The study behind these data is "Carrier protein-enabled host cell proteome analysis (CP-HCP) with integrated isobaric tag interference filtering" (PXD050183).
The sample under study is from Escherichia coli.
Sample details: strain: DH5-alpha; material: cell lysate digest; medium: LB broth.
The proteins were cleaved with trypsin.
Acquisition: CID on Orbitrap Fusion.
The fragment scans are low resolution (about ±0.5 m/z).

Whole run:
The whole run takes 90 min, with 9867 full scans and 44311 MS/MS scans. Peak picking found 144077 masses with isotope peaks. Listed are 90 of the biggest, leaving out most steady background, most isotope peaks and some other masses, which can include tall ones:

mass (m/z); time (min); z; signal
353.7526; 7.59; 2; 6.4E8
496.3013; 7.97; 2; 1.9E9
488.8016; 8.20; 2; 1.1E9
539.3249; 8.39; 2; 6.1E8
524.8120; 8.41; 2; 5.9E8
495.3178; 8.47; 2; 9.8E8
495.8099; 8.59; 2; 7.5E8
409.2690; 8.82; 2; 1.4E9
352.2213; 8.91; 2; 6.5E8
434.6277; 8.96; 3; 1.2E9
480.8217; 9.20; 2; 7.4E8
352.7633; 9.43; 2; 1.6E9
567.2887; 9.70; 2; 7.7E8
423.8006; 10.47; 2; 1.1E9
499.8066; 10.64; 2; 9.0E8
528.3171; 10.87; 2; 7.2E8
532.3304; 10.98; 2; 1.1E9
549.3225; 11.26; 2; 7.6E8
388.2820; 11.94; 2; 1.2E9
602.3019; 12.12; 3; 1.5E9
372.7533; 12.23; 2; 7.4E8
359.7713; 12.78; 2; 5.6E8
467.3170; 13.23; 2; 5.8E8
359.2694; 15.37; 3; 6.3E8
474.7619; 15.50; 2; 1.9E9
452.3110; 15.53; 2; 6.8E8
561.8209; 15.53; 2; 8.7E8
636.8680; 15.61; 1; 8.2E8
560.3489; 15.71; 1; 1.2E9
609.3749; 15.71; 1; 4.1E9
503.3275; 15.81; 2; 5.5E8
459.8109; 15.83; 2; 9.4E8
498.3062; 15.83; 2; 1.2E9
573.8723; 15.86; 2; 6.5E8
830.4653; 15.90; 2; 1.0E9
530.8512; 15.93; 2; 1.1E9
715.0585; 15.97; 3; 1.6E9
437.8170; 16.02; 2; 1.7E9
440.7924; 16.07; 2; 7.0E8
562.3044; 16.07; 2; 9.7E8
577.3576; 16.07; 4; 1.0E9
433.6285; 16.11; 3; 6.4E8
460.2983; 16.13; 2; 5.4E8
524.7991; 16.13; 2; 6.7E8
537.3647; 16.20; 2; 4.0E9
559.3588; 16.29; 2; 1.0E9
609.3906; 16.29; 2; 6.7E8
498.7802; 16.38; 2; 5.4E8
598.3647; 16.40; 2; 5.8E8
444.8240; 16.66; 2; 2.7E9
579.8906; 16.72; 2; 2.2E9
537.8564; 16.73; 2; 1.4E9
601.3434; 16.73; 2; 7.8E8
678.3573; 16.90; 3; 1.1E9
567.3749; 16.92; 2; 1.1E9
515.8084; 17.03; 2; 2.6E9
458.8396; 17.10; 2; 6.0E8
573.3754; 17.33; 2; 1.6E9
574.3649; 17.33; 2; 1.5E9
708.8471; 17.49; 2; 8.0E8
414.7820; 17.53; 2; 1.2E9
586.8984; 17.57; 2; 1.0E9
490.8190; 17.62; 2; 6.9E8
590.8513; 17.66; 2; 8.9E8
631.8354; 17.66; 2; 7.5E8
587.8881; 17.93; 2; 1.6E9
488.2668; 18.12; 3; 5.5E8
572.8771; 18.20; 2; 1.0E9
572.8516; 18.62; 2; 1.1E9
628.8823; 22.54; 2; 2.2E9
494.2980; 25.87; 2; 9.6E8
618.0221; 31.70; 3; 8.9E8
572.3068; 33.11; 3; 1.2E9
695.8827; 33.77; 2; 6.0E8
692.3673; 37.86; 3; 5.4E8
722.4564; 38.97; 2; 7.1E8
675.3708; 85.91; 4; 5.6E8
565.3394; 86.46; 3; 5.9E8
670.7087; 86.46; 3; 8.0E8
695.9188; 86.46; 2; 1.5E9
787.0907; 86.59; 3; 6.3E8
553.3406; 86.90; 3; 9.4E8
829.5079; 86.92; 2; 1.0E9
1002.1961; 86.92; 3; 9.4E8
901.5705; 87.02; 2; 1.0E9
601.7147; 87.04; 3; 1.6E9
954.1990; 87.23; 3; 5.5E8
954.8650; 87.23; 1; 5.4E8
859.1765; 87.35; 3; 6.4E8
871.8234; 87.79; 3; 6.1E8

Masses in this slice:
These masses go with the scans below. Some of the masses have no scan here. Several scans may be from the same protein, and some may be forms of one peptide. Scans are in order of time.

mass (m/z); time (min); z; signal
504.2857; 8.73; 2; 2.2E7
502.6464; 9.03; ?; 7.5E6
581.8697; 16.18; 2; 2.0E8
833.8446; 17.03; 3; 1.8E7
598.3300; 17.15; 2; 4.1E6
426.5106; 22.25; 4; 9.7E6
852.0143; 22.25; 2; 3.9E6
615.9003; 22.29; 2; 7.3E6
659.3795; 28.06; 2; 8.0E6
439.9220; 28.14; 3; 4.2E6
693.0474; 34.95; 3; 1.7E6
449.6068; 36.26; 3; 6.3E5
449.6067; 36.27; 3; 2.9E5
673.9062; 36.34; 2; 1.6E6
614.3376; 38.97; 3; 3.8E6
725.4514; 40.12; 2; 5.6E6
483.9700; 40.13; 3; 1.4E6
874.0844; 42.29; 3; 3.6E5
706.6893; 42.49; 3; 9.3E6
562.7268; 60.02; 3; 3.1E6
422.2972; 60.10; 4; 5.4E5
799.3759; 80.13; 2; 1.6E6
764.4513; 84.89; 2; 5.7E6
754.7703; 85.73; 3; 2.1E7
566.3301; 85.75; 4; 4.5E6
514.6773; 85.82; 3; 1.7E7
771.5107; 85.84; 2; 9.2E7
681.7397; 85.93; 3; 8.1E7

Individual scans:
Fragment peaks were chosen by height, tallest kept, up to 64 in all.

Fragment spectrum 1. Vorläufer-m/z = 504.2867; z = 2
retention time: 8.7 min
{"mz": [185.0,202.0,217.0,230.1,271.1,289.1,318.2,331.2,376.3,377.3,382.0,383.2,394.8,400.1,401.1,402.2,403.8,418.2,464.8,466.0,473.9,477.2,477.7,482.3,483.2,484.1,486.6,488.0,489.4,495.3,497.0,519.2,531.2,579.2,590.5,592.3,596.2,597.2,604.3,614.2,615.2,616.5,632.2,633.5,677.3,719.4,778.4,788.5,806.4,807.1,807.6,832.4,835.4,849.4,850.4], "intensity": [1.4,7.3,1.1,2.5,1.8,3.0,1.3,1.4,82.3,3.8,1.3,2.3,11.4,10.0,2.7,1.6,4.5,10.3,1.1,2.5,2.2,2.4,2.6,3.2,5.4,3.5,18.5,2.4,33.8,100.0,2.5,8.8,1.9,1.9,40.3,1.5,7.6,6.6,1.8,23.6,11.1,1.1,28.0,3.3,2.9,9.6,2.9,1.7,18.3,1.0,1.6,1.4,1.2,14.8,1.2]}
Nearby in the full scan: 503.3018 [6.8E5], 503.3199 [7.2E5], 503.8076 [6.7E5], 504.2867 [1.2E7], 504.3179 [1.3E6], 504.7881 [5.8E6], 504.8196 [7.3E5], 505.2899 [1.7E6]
Top candidate: SNSETIK(+229.16) [99%]
Fragment assignments:
m/z 495.3: parent-H2O++
m/z 376.3: y1
m/z 590.5: y3
m/z 489.4: y2
m/z 632.2: b6
m/z 614.2: b6-H2O
m/z 806.4: y5
m/z 394.8: y5-H2O++
m/z 418.2: b4
m/z 400.1: b4-H2O
m/z 719.4: y4
m/z 519.2: b5
m/z 202.0: b2
m/z 403.8: y5++
m/z 377.3: y1 13C
m/z 289.1: b3

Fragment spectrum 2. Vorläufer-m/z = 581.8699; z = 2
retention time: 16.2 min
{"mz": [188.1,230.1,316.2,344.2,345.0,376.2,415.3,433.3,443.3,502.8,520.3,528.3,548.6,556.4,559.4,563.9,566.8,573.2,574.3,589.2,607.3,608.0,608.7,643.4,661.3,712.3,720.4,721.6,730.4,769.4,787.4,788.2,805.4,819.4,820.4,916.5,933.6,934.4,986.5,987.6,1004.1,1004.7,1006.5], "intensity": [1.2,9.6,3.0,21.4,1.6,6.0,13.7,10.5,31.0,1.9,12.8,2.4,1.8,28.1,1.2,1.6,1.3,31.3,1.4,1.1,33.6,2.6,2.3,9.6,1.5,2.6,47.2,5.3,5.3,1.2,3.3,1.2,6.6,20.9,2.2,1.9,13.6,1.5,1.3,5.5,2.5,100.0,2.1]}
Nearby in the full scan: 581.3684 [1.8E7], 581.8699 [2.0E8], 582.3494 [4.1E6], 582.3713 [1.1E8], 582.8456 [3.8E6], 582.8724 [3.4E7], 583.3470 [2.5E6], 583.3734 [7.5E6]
Top candidate: (+229.16)-NVLSSGK(+229.16) [99%]
Fragment assignments:
m/z 720.4: y5
m/z 607.3: y4
m/z 573.2: parent-H2O++
m/z 443.3: b2
m/z 556.4: b3
m/z 344.2: b1
m/z 819.4: y6
m/z 415.3: a2 or y2-H2O
m/z 520.3: y3
m/z 433.3: y2
m/z 643.4: b4
m/z 376.2: y1
m/z 730.4: b5
m/z 787.4: b6
m/z 316.2: a1
m/z 712.3: b5-H2O
m/z 528.3: a3
m/z 820.4: y6 13C
m/z 769.4: b6-H2O
m/z 788.2: b6 13C

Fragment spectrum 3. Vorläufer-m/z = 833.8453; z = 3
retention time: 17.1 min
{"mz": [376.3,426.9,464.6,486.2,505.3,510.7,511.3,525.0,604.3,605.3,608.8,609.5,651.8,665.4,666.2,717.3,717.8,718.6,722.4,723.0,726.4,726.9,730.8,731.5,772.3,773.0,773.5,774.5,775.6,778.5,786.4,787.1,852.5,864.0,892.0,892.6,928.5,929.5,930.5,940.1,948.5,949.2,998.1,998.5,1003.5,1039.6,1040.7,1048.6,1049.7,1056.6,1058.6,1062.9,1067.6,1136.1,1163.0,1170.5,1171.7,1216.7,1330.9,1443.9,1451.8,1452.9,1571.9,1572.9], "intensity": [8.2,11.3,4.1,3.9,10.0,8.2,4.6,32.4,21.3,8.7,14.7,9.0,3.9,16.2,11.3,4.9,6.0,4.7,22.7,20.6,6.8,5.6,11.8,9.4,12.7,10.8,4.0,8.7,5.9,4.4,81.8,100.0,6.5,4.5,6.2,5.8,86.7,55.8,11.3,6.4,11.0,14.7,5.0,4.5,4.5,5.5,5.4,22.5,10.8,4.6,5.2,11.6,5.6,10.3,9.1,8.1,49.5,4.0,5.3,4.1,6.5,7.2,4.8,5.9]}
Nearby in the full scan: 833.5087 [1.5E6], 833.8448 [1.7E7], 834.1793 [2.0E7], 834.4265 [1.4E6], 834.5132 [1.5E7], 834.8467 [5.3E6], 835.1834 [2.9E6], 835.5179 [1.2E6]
Top candidate: (+229.16)-HQK(+229.16)PVPALNQPGGIVEK(+229.16) [99%]
Fragment assignments:
m/z 928.5: y7
m/z 786.4: b10++
m/z 929.5: y7 13C
m/z 525.0: b5++ or b10+++
m/z 722.4: b9++
m/z 1048.6: b5
m/z 604.3: y3
m/z 665.4: b8++
m/z 608.8: b7++
m/z 1062.9: b16++
m/z 426.9: b3++
m/z 948.5: b14++
m/z 1049.7: b5 13C
m/z 505.3: y2
m/z 774.5: y5
m/z 605.3: y3 13C
m/z 376.3: y1
m/z 1170.5: y9
m/z 1452.9: y12 13C
m/z 726.4: y12++
m/z 852.5: b3
m/z 1451.8: y12
m/z 892.0: b13++
m/z 1572.9: b10 13C
m/z 1067.6: y16++
m/z 1039.6: y8-NH3
m/z 998.1: b15++
m/z 1571.9: b10
m/z 1056.6: y8
m/z 864.0: b12++
m/z 1443.9: b9
m/z 1216.7: b7

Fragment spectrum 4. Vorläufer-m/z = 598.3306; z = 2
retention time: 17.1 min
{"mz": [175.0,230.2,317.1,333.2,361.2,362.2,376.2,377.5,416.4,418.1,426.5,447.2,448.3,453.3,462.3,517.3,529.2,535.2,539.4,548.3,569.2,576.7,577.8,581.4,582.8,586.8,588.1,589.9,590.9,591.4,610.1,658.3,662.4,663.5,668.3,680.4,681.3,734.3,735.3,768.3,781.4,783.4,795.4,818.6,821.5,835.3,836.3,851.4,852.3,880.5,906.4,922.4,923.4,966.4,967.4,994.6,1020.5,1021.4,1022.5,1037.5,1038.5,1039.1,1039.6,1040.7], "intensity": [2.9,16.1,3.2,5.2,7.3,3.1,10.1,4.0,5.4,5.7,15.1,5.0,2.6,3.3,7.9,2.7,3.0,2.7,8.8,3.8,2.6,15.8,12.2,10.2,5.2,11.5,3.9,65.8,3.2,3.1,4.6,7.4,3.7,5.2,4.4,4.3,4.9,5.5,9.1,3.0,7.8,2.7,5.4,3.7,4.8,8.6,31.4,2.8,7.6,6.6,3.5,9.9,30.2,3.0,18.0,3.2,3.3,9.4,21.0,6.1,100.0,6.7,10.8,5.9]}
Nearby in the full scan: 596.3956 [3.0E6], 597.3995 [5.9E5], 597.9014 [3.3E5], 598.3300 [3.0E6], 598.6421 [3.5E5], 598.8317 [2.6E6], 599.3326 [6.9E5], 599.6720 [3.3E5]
Top candidate: (+229.16)-MTFANGAVR [98%]
Fragment assignments:
m/z 581.4: a3
m/z 922.4: b7
m/z 1021.4: b8
m/z 835.3: y8
m/z 462.3: b2
m/z 361.2: b1
m/z 734.3: y7
m/z 333.2: a1
m/z 680.4: b4
m/z 662.4: b4-H2O
m/z 175.0: y1
m/z 851.4: b6

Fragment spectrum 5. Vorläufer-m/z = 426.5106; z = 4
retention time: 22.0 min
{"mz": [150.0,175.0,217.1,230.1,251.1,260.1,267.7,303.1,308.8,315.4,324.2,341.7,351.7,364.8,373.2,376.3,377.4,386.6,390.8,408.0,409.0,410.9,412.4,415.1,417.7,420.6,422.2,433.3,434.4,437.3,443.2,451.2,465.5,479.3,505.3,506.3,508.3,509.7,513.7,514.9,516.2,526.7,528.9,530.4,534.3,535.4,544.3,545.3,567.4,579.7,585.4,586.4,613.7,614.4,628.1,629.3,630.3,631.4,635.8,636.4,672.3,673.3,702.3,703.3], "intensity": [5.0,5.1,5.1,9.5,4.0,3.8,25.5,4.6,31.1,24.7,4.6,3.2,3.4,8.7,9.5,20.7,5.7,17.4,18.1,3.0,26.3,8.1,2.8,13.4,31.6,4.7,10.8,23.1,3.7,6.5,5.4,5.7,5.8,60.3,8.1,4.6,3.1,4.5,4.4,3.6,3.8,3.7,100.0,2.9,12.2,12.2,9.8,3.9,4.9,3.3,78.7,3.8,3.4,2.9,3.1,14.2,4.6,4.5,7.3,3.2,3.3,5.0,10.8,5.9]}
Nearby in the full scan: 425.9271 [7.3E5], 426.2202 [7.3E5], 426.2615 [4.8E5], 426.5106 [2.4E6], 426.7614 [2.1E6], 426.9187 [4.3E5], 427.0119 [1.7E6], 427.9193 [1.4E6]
Top candidate: (+229.16)-RDDEVIVLTGK(+229.16) [99%]
Fragment assignments:
m/z 528.9: b7++
m/z 585.4: b8++
m/z 479.3: b6++
m/z 308.8: b3++
m/z 267.7: y3++
m/z 433.3: y2
m/z 376.3: y1
m/z 629.3: y4-H2O
m/z 534.3: y3
m/z 422.2: parent-H2O++++
m/z 544.3: y8++
m/z 373.2: b4++
m/z 377.4: y1 13C
m/z 630.3: y4-H2O 13C
m/z 434.4: y2 13C

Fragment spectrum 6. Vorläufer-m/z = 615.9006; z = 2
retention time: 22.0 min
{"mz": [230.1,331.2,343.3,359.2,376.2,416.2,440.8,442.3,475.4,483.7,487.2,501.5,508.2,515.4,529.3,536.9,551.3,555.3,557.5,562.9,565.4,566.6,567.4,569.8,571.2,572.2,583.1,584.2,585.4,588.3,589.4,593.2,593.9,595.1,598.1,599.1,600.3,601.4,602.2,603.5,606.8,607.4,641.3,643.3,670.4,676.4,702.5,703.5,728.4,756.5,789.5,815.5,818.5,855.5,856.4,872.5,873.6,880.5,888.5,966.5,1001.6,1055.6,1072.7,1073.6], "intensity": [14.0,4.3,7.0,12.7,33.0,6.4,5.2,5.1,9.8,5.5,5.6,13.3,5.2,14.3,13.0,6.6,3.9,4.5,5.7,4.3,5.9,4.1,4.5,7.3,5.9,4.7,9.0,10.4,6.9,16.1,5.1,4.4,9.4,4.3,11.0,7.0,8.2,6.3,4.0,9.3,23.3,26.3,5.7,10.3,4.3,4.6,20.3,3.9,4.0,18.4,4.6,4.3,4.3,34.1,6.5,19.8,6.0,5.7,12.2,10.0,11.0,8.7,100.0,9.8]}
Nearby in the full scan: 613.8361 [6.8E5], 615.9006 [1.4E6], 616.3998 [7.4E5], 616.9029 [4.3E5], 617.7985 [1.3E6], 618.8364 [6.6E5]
Top candidate: (+229.16)-EGINLVK(+229.16) [99%]
Fragment assignments:
m/z 855.5: b6
m/z 376.2: y1
m/z 606.8: parent-H2O++
m/z 702.5: y4
m/z 872.5: y6
m/z 756.5: b5
m/z 588.3: y3
m/z 529.3: b3
m/z 359.2: b1
m/z 643.3: b4
m/z 475.4: y2
m/z 856.4: b6 13C
m/z 416.2: b2
m/z 873.6: y6 13C
m/z 589.4: y3 13C
m/z 331.2: a1
m/z 815.5: y5
m/z 703.5: y4 13C

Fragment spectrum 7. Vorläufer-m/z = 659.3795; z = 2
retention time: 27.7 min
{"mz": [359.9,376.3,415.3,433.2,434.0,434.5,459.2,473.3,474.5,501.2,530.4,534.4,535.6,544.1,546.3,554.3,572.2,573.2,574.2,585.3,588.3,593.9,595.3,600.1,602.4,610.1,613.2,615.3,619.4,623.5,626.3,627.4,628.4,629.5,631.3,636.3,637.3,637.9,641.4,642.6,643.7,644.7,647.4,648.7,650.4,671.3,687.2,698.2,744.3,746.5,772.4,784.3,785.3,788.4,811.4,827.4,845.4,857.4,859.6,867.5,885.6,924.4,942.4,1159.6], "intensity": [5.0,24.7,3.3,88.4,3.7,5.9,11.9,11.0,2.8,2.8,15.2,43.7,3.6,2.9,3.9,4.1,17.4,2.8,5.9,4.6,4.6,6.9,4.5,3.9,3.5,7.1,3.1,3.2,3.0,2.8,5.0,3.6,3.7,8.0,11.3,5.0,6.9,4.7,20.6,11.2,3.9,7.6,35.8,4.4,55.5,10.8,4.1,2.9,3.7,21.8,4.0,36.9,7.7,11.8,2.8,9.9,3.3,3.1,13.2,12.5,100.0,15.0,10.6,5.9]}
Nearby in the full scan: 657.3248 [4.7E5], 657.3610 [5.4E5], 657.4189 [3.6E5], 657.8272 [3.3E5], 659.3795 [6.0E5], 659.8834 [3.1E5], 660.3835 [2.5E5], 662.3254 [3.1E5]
Against scan 5, this peptide measures about 385.27 Da lighter. The peaks in common include scan 5's y1, y2 and y3.
Top candidate: DDEVIVLTGK(+229.16) [99%]
Fragment assignments:
m/z 885.6: b8
m/z 433.2: y2
m/z 650.4: parent-H2O++
m/z 534.4: y3
m/z 784.3: b7
m/z 647.4: y4
m/z 376.3: y1
m/z 746.5: y5
m/z 572.2: b5
m/z 924.4: b9-H2O
m/z 859.6: y6
m/z 867.5: b8-H2O
m/z 459.2: b4
m/z 671.3: b6
m/z 942.4: b9
m/z 785.3: b7 13C
m/z 554.3: b5-H2O
m/z 535.6: y3 13C
m/z 415.3: y2-H2O
m/z 573.2: b5 13C

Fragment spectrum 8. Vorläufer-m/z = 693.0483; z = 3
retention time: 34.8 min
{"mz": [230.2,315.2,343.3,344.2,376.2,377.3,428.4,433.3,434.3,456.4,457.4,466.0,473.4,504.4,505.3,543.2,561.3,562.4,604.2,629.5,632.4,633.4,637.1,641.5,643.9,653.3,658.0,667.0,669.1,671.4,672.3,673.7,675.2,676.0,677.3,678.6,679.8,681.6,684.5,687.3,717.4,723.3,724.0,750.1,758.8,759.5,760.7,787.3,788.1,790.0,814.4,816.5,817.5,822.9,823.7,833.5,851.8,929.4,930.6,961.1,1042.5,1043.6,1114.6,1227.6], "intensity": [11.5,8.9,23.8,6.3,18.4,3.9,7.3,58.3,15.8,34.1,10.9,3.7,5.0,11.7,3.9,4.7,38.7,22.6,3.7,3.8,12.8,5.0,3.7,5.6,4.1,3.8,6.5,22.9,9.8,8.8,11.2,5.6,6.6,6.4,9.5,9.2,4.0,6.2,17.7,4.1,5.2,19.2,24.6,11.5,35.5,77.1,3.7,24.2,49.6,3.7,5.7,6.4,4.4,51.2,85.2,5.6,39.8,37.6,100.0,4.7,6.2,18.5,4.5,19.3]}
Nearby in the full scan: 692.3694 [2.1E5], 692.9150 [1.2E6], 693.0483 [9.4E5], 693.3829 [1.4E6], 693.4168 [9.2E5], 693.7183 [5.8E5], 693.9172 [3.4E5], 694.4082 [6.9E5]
Top candidate: (+229.16)-EGSSLLGSDAGELAGAGK(+229.16) [90%]
Fragment assignments:
m/z 433.3: y2
m/z 822.9: b16++
m/z 788.1: y15++
m/z 851.8: b17++
m/z 561.3: y4
m/z 758.8: b14++
m/z 787.3: b15++
m/z 667.0: b12++
m/z 723.3: b13++
m/z 376.2: y1
m/z 434.3: y2 13C
m/z 632.4: y5
m/z 504.4: y3
m/z 750.1: b14-H2O++
m/z 658.0: b12-H2O++
m/z 816.5: b6
m/z 633.4: y5 13C
m/z 817.5: b6 13C
m/z 505.3: y3 13C
m/z 377.3: y1 13C

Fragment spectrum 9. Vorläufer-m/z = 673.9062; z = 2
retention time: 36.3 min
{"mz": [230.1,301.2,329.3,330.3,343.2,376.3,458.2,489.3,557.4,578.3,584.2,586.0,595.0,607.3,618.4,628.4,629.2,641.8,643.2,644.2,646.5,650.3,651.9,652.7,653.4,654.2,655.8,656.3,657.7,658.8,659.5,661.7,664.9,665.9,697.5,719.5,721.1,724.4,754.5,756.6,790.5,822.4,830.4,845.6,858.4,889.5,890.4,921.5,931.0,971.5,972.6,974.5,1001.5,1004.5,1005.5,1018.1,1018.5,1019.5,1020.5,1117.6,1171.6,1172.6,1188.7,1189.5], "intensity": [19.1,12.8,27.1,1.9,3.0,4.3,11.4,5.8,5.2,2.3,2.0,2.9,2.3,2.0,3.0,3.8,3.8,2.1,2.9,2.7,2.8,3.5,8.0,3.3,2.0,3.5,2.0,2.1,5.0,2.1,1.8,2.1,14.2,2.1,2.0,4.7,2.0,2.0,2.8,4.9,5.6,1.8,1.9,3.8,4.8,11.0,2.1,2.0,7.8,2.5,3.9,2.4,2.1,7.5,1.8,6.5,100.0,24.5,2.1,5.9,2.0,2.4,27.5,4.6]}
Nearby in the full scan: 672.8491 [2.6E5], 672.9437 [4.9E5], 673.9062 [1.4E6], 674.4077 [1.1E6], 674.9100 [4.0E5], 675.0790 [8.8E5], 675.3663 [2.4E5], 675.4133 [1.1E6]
Top candidate: (+229.16)-VPGTIGFATVR [99%]
Fragment assignments:
m/z 1018.5: y10
m/z 329.3: b1
m/z 1019.5: y10 13C
m/z 664.9: parent-H2O++
m/z 301.2: a1
m/z 972.6: b8
m/z 650.3: y6
m/z 754.5: b6
m/z 1172.6: b10
m/z 1001.5: y10-NH3
m/z 697.5: b5
m/z 921.5: y9

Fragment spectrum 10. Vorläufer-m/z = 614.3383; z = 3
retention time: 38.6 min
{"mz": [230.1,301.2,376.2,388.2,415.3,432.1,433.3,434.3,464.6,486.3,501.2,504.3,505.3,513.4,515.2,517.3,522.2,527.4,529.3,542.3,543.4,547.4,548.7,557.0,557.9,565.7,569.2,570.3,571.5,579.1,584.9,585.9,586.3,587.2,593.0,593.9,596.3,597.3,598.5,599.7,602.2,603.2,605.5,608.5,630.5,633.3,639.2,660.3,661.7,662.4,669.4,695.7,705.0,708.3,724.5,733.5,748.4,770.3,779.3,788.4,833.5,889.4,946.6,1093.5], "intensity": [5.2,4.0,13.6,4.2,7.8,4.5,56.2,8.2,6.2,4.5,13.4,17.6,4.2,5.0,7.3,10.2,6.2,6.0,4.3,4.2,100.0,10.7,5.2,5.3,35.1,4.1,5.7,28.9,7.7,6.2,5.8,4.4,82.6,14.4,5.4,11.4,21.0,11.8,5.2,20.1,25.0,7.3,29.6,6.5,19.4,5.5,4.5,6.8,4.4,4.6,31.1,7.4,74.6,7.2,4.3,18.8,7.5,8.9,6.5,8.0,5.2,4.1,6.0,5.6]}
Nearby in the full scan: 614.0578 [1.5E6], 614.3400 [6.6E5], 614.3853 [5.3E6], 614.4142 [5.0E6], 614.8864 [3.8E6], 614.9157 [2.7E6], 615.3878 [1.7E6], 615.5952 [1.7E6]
Top candidate: (+229.16)-GMVIGTTGFDEAGK(+229.16) [99%]
Fragment assignments:
m/z 705.0: b12++
m/z 433.3: y2
m/z 669.4: b11++
m/z 596.3: b10-H2O++ or b10-NH3++
m/z 733.5: b13++
m/z 504.3: y3
m/z 376.2: y1
m/z 547.4: b9++
m/z 517.3: b3
m/z 770.3: b6-H2O
m/z 434.3: y2 13C
m/z 788.4: b6
m/z 415.3: y2-H2O
m/z 748.4: y5
m/z 527.4: y8++
m/z 946.6: b8
m/z 1093.5: b9
m/z 633.3: y4
m/z 486.3: y3-H2O
m/z 505.3: y3 13C
m/z 889.4: b7

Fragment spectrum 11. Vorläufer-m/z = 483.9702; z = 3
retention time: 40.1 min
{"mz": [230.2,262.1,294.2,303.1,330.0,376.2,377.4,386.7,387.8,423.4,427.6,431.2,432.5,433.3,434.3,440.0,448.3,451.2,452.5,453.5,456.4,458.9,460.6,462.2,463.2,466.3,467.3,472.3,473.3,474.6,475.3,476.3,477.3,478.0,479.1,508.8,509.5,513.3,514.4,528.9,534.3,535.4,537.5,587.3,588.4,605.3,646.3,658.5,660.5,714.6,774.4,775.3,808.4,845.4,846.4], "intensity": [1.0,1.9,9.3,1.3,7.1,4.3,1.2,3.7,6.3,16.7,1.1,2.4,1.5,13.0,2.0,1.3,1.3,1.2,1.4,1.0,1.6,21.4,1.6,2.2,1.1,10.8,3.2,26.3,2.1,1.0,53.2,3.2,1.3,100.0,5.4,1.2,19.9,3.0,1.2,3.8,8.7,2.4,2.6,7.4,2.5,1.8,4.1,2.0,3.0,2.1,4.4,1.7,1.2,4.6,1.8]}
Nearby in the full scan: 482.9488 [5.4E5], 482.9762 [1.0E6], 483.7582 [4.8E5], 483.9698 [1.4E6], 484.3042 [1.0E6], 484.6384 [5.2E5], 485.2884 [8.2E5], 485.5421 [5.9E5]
Top candidate: (+229.16)-VAIFNAATGK(+229.16) [99%]
Fragment assignments:
m/z 478.0: parent-H2O+++
m/z 458.9: b7++
m/z 509.5: b8++
m/z 423.4: b6++
m/z 433.3: y2
m/z 534.3: y3
m/z 587.3: y4-H2O
m/z 387.8: b5++
m/z 845.4: b6
m/z 774.4: b5
m/z 376.2: y1
m/z 528.9: b9-H2O++
m/z 386.7: y6-H2O++
m/z 513.3: b3
m/z 660.5: b4
m/z 535.4: y3 13C
m/z 434.3: y2 13C
m/z 846.4: b6 13C
m/z 775.3: b5 13C
m/z 514.4: b3 13C

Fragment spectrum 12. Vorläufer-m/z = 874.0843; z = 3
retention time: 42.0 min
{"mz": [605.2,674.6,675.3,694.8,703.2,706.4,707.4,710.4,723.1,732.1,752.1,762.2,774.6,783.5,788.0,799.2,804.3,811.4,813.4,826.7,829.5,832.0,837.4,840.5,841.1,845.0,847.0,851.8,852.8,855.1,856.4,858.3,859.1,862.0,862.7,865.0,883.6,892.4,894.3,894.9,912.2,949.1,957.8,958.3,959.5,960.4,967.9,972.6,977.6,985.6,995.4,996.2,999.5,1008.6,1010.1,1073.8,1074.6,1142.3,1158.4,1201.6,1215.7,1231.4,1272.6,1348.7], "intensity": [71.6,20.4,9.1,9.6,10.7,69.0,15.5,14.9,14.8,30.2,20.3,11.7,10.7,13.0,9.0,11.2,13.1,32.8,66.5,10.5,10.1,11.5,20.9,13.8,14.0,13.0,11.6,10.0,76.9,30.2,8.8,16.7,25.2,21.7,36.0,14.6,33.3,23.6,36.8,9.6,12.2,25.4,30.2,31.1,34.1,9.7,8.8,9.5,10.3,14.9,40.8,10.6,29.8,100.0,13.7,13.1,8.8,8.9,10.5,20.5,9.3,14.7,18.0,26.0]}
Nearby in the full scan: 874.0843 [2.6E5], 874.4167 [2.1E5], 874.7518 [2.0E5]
Top candidate: (+229.16)-EATSNQVNQFGGYTGMTPADFR [99%]
Fragment assignments:
m/z 1008.6: b17++
m/z 605.2: y5
m/z 706.4: y6
m/z 813.4: b13++
m/z 995.4: y9
m/z 894.3: y8
m/z 959.5: b7
m/z 883.6: b15-H2O++
m/z 958.3: b16++
m/z 732.1: b12++
m/z 855.1: b14-H2O++
m/z 1348.7: b10
m/z 892.4: b15++
m/z 837.4: y7
m/z 1201.6: b9
m/z 1272.6: y12
m/z 707.4: y6 13C
m/z 710.4: y13++
m/z 774.6: y14++
m/z 703.2: b11++
m/z 996.2: y9 13C
m/z 1158.4: y10
m/z 960.4: b7 13C
m/z 1215.7: y11

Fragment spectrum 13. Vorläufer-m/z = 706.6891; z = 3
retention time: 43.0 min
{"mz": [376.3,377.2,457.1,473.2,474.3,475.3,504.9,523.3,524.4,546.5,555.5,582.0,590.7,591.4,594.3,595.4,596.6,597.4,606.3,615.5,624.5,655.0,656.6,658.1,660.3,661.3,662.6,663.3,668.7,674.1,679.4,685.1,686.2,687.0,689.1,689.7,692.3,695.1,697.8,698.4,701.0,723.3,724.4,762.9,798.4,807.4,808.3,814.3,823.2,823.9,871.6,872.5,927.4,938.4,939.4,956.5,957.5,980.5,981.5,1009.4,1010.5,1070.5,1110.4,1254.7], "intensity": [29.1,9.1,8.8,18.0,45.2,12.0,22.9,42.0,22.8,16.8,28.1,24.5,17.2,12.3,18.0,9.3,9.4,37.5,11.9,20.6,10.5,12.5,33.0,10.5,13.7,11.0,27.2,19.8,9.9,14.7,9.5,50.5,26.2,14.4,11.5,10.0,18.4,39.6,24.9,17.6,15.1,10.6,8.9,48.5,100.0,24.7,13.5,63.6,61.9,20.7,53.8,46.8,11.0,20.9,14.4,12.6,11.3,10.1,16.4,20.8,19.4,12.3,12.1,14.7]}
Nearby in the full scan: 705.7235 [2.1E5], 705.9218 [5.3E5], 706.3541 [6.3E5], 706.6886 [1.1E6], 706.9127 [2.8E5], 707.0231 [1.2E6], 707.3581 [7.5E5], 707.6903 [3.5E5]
Top candidate: (+229.16)-AGDIVGEHTAMFADIGER [99%]
Fragment assignments:
m/z 823.2: b14++ or y15++
m/z 871.6: b7
m/z 474.3: y4
m/z 656.6: b11++
m/z 555.5: b9++
m/z 807.4: y7
m/z 938.4: y8
m/z 1009.4: y9
m/z 473.2: b3
m/z 590.7: b10++
m/z 701.0: parent-H2O+++
m/z 939.4: y8 13C
m/z 660.3: y6
m/z 808.3: y7 13C
m/z 475.3: y4 13C
m/z 624.5: y11++
m/z 980.5: a8

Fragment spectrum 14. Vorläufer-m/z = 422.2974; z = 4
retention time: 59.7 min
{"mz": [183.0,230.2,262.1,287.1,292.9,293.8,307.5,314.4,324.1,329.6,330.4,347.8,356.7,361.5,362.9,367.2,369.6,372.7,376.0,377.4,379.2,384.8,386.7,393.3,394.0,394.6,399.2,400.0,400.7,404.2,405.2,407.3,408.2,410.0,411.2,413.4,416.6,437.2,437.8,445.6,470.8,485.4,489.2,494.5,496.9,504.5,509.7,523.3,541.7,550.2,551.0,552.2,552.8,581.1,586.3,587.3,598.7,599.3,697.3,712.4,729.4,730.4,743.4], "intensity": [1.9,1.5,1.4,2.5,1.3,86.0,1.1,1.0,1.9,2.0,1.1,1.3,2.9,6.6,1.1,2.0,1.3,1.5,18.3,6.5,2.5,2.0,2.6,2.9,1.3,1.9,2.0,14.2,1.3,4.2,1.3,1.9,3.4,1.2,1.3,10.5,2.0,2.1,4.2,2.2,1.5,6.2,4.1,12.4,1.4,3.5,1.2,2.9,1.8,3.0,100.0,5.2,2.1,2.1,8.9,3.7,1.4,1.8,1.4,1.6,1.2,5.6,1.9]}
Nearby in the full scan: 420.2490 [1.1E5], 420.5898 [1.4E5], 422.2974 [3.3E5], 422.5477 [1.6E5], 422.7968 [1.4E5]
Top candidate: (+229.16)-K(+229.16)ITVSIPLK(+229.16) [95%]
Fragment assignments:
m/z 551.0: b6++
m/z 293.8: y3++
m/z 376.0: y1
m/z 494.5: b5++
m/z 586.3: y3
m/z 489.2: y2

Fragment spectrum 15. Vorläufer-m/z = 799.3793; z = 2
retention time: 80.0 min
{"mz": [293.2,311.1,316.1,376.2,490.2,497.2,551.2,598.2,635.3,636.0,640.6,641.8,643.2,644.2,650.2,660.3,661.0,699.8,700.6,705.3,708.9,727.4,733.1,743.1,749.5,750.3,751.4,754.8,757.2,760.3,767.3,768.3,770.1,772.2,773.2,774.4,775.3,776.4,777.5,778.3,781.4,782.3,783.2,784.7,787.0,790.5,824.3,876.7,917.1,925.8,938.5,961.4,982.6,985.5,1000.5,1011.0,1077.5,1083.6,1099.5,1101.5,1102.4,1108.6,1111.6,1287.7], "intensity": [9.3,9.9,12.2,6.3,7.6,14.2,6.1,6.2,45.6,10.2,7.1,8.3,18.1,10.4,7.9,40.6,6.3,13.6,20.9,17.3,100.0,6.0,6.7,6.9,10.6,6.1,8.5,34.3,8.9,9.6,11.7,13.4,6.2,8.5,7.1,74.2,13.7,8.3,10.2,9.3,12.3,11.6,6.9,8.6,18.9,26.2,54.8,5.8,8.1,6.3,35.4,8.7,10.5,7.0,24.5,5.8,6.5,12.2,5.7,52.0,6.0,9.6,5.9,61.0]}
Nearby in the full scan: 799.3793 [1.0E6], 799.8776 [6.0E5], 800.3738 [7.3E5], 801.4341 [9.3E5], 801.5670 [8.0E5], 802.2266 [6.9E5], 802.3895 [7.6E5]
Top candidate: (+229.16)-EMGINPETWEY [99%]
Fragment assignments:
m/z 774.4: b5
m/z 1287.7: b9
m/z 824.3: y6
m/z 1101.5: b8
m/z 660.3: b4
m/z 938.5: y7
m/z 790.5: parent-H2O++
m/z 1000.5: b7
m/z 497.2: y3
m/z 775.3: b5 13C
m/z 1083.6: b8-H2O
m/z 982.6: b7-H2O
m/z 311.1: y2
m/z 1108.6: y9
m/z 293.2: y2-H2O
m/z 490.2: b2
m/z 598.2: y4
m/z 1102.4: b8 13C

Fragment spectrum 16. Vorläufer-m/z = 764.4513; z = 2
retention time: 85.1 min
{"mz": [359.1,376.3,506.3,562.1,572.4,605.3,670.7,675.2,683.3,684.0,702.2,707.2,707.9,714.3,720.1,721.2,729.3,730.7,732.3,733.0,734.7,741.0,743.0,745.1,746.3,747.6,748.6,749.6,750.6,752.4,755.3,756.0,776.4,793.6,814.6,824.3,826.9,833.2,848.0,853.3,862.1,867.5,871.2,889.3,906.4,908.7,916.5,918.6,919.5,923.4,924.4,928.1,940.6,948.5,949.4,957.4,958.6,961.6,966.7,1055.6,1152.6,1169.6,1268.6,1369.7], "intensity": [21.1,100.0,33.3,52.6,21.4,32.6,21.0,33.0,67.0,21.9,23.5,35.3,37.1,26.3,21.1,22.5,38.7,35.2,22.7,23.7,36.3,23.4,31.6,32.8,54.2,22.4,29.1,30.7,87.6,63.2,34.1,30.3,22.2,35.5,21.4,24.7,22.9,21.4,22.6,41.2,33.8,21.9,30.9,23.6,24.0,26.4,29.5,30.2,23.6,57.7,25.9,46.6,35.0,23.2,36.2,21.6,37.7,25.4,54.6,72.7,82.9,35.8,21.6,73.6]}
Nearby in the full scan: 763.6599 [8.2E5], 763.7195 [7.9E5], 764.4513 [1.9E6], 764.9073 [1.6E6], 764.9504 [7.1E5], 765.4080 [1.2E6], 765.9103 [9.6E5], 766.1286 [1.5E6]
Top candidate: (+229.16)-EFVFTIADK(+229.16) [99%]
Fragment assignments:
m/z 376.3: y1
m/z 1152.6: b8
m/z 752.4: b4
m/z 923.4: y6
m/z 562.1: y3
m/z 853.3: b5
m/z 1169.6: y8
m/z 755.3: parent-H2O++
m/z 506.3: b2
m/z 675.2: y4
m/z 605.3: b3
m/z 924.4: y6 13C
m/z 906.4: y6-NH3
m/z 948.5: b6-H2O
m/z 776.4: y5
m/z 359.1: b1

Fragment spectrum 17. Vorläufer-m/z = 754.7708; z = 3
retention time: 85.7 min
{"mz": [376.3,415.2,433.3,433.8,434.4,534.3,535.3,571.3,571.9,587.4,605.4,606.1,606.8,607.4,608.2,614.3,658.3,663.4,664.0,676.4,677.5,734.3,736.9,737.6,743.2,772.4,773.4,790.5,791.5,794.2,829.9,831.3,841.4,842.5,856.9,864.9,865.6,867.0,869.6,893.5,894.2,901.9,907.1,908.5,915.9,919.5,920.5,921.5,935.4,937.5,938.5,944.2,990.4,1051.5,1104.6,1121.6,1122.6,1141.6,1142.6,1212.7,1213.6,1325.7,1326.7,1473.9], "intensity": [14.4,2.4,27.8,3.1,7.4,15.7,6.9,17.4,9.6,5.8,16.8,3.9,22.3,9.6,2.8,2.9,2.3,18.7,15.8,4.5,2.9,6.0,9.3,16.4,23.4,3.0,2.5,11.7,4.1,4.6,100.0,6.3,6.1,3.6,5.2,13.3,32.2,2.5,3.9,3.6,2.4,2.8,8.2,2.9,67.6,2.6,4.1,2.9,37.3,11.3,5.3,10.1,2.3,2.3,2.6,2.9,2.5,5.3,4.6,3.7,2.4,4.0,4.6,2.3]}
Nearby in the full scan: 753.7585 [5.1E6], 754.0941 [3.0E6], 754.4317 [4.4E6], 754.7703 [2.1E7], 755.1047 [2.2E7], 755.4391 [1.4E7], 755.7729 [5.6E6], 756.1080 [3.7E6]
Against scan 11, the neutral mass is about 812.40 Da heavier. The peaks in common include scan 11's y1, y2 and y3. Shifted by that mass, divided by the ion's charge: that scan's b3 to 1325.7 (b11 here), b6++ to 829.9 (b14++ here), b7++ to 864.9 (b15++ here), b8++ to 915.9 (b16++ here).
Top candidate: (+229.16)-EAAIQVSNVAIFNAATGK(+229.16) [99%]
Fragment assignments:
m/z 829.9: b14++
m/z 915.9: b16++
m/z 935.4: b17-H2O++
m/z 433.3: y2
m/z 606.8: b10++
m/z 663.4: b11++
m/z 571.3: b9++
m/z 605.4: y4
m/z 534.3: y3
m/z 376.3: y1
m/z 864.9: b15++
m/z 790.5: y6
m/z 937.5: y7
m/z 944.2: b17++
m/z 736.9: b12++
m/z 535.3: y3 13C
m/z 841.4: b6
m/z 587.4: y4-H2O
m/z 1141.6: b9
m/z 938.5: y7 13C
m/z 1142.6: b9 13C
m/z 676.4: y5
m/z 920.5: y7-NH3
m/z 791.5: y6 13C
m/z 1325.7: b11
m/z 1212.7: b10
m/z 842.5: b6 13C
m/z 772.4: y6-H2O
m/z 614.3: b4
m/z 1121.6: y9
m/z 921.5: y7-NH3 13C
m/z 919.5: y7-H2O
m/z 1104.6: y9-NH3
m/z 1122.6: y9 13C
m/z 415.2: y2-H2O
m/z 1213.6: b10 13C

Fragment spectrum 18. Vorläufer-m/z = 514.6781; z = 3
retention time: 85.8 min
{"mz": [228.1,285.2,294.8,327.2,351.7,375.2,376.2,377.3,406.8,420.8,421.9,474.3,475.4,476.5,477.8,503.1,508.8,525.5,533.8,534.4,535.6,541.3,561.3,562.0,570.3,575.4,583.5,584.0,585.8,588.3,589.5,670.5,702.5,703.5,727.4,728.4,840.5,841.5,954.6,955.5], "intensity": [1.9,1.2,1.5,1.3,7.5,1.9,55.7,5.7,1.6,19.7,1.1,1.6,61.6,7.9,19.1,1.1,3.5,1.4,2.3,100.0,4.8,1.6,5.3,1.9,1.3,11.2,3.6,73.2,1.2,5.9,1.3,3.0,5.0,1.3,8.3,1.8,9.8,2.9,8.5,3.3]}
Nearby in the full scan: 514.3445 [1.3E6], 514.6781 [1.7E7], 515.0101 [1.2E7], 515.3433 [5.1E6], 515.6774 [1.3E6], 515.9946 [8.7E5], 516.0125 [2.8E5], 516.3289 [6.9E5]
Against scan 6, the neutral mass is about 311.23 Da heavier. Recurring here: scan 6's y1, y2, y3 and y4. Shifted by that mass: that scan's b1 to 670.5 (b4 here), b2 to 727.4 (b5 here), b3 to 840.5 (b6 here), b4 to 954.6 (b7 here).
Top candidate: (+229.16)-VIVEGINLVK(+229.16) [99%]
Fragment assignments:
m/z 534.4: b8++
m/z 584.0: b9++
m/z 475.4: y2
m/z 376.2: y1
m/z 420.8: b6++
m/z 477.8: b7++
m/z 840.5: b6
m/z 954.6: b7
m/z 727.4: b5
m/z 476.5: y2 13C
m/z 351.7: y4++
m/z 588.3: y3
m/z 377.3: y1 13C
m/z 702.5: y4
m/z 508.8: parent-H2O+++
m/z 955.5: b7 13C
m/z 670.5: b4
m/z 841.5: b6 13C
m/z 728.4: b5 13C
m/z 703.5: y4 13C
m/z 589.5: y3 13C

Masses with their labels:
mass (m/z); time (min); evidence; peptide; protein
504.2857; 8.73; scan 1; SNSETIK(+229.16); rplX
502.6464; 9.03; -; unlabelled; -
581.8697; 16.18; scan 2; (+229.16)-NVLSSGK(+229.16); rplX
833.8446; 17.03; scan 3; (+229.16)-HQK(+229.16)PVPALNQPGGIVEK(+229.16); rplX
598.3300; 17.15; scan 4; (+229.16)-MTFANGAVR; dapB
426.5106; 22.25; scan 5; (+229.16)-RDDEVIVLTGK(+229.16); rplX
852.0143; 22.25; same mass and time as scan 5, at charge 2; (+229.16)-RDDEVIVLTGK(+229.16); rplX
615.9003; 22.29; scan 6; (+229.16)-EGINLVK(+229.16); rplX
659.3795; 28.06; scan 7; DDEVIVLTGK(+229.16); rplX
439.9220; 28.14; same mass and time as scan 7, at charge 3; DDEVIVLTGK(+229.16); rplX
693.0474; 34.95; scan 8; (+229.16)-EGSSLLGSDAGELAGAGK(+229.16); dapB
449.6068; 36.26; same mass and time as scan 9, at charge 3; (+229.16)-VPGTIGFATVR; dapB
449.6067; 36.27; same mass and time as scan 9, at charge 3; (+229.16)-VPGTIGFATVR; dapB
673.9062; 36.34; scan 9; (+229.16)-VPGTIGFATVR; dapB
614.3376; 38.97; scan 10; (+229.16)-GMVIGTTGFDEAGK(+229.16); dapB
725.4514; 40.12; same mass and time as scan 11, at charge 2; (+229.16)-VAIFNAATGK(+229.16); rplX
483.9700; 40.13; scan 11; (+229.16)-VAIFNAATGK(+229.16); rplX
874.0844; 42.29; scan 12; (+229.16)-EATSNQVNQFGGYTGMTPADFR; gatZ
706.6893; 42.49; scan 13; (+229.16)-AGDIVGEHTAMFADIGER; dapB
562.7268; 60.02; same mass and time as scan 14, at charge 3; (+229.16)-K(+229.16)ITVSIPLK(+229.16); metJ
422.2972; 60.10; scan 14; (+229.16)-K(+229.16)ITVSIPLK(+229.16); metJ
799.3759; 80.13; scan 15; (+229.16)-EMGINPETWEY; metJ
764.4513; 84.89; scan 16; (+229.16)-EFVFTIADK(+229.16); gatZ
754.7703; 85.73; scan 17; (+229.16)-EAAIQVSNVAIFNAATGK(+229.16); rplX
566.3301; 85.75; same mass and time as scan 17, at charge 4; (+229.16)-EAAIQVSNVAIFNAATGK(+229.16); rplX
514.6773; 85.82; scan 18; (+229.16)-VIVEGINLVK(+229.16); rplX
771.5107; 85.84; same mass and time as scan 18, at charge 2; (+229.16)-VIVEGINLVK(+229.16); rplX
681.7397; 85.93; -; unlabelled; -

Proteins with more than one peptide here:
- Scans 1, 2, 3, 5, 6, 7, 11, 17 and 18: 9 peptides of Large ribosomal subunit protein uL24 (rplX, P60625). These scans cover residues 7-17, 27-43, 45-79 and 98-104 of its 104 residues.
- Scans 4, 8, 9, 10 and 13: 5 peptides of 4-hydroxy-tetrahydrodipicolinate reductase (dapB, P58209). These scans cover residues 40-57, 98-111, 202-230 and 241-249 of its 273 residues.
- Scans 12 and 16: 2 peptides of D-tagatose-1,6-bisphosphate aldolase subunit GatZ (gatZ, P0C8J8). These scans cover residues 44-74 of its 420 residues.
- Scans 14 and 15: 2 peptides of Met repressor (metJ, P0A8U8). These scans cover residues 24-32 and 95-105 of its 105 residues.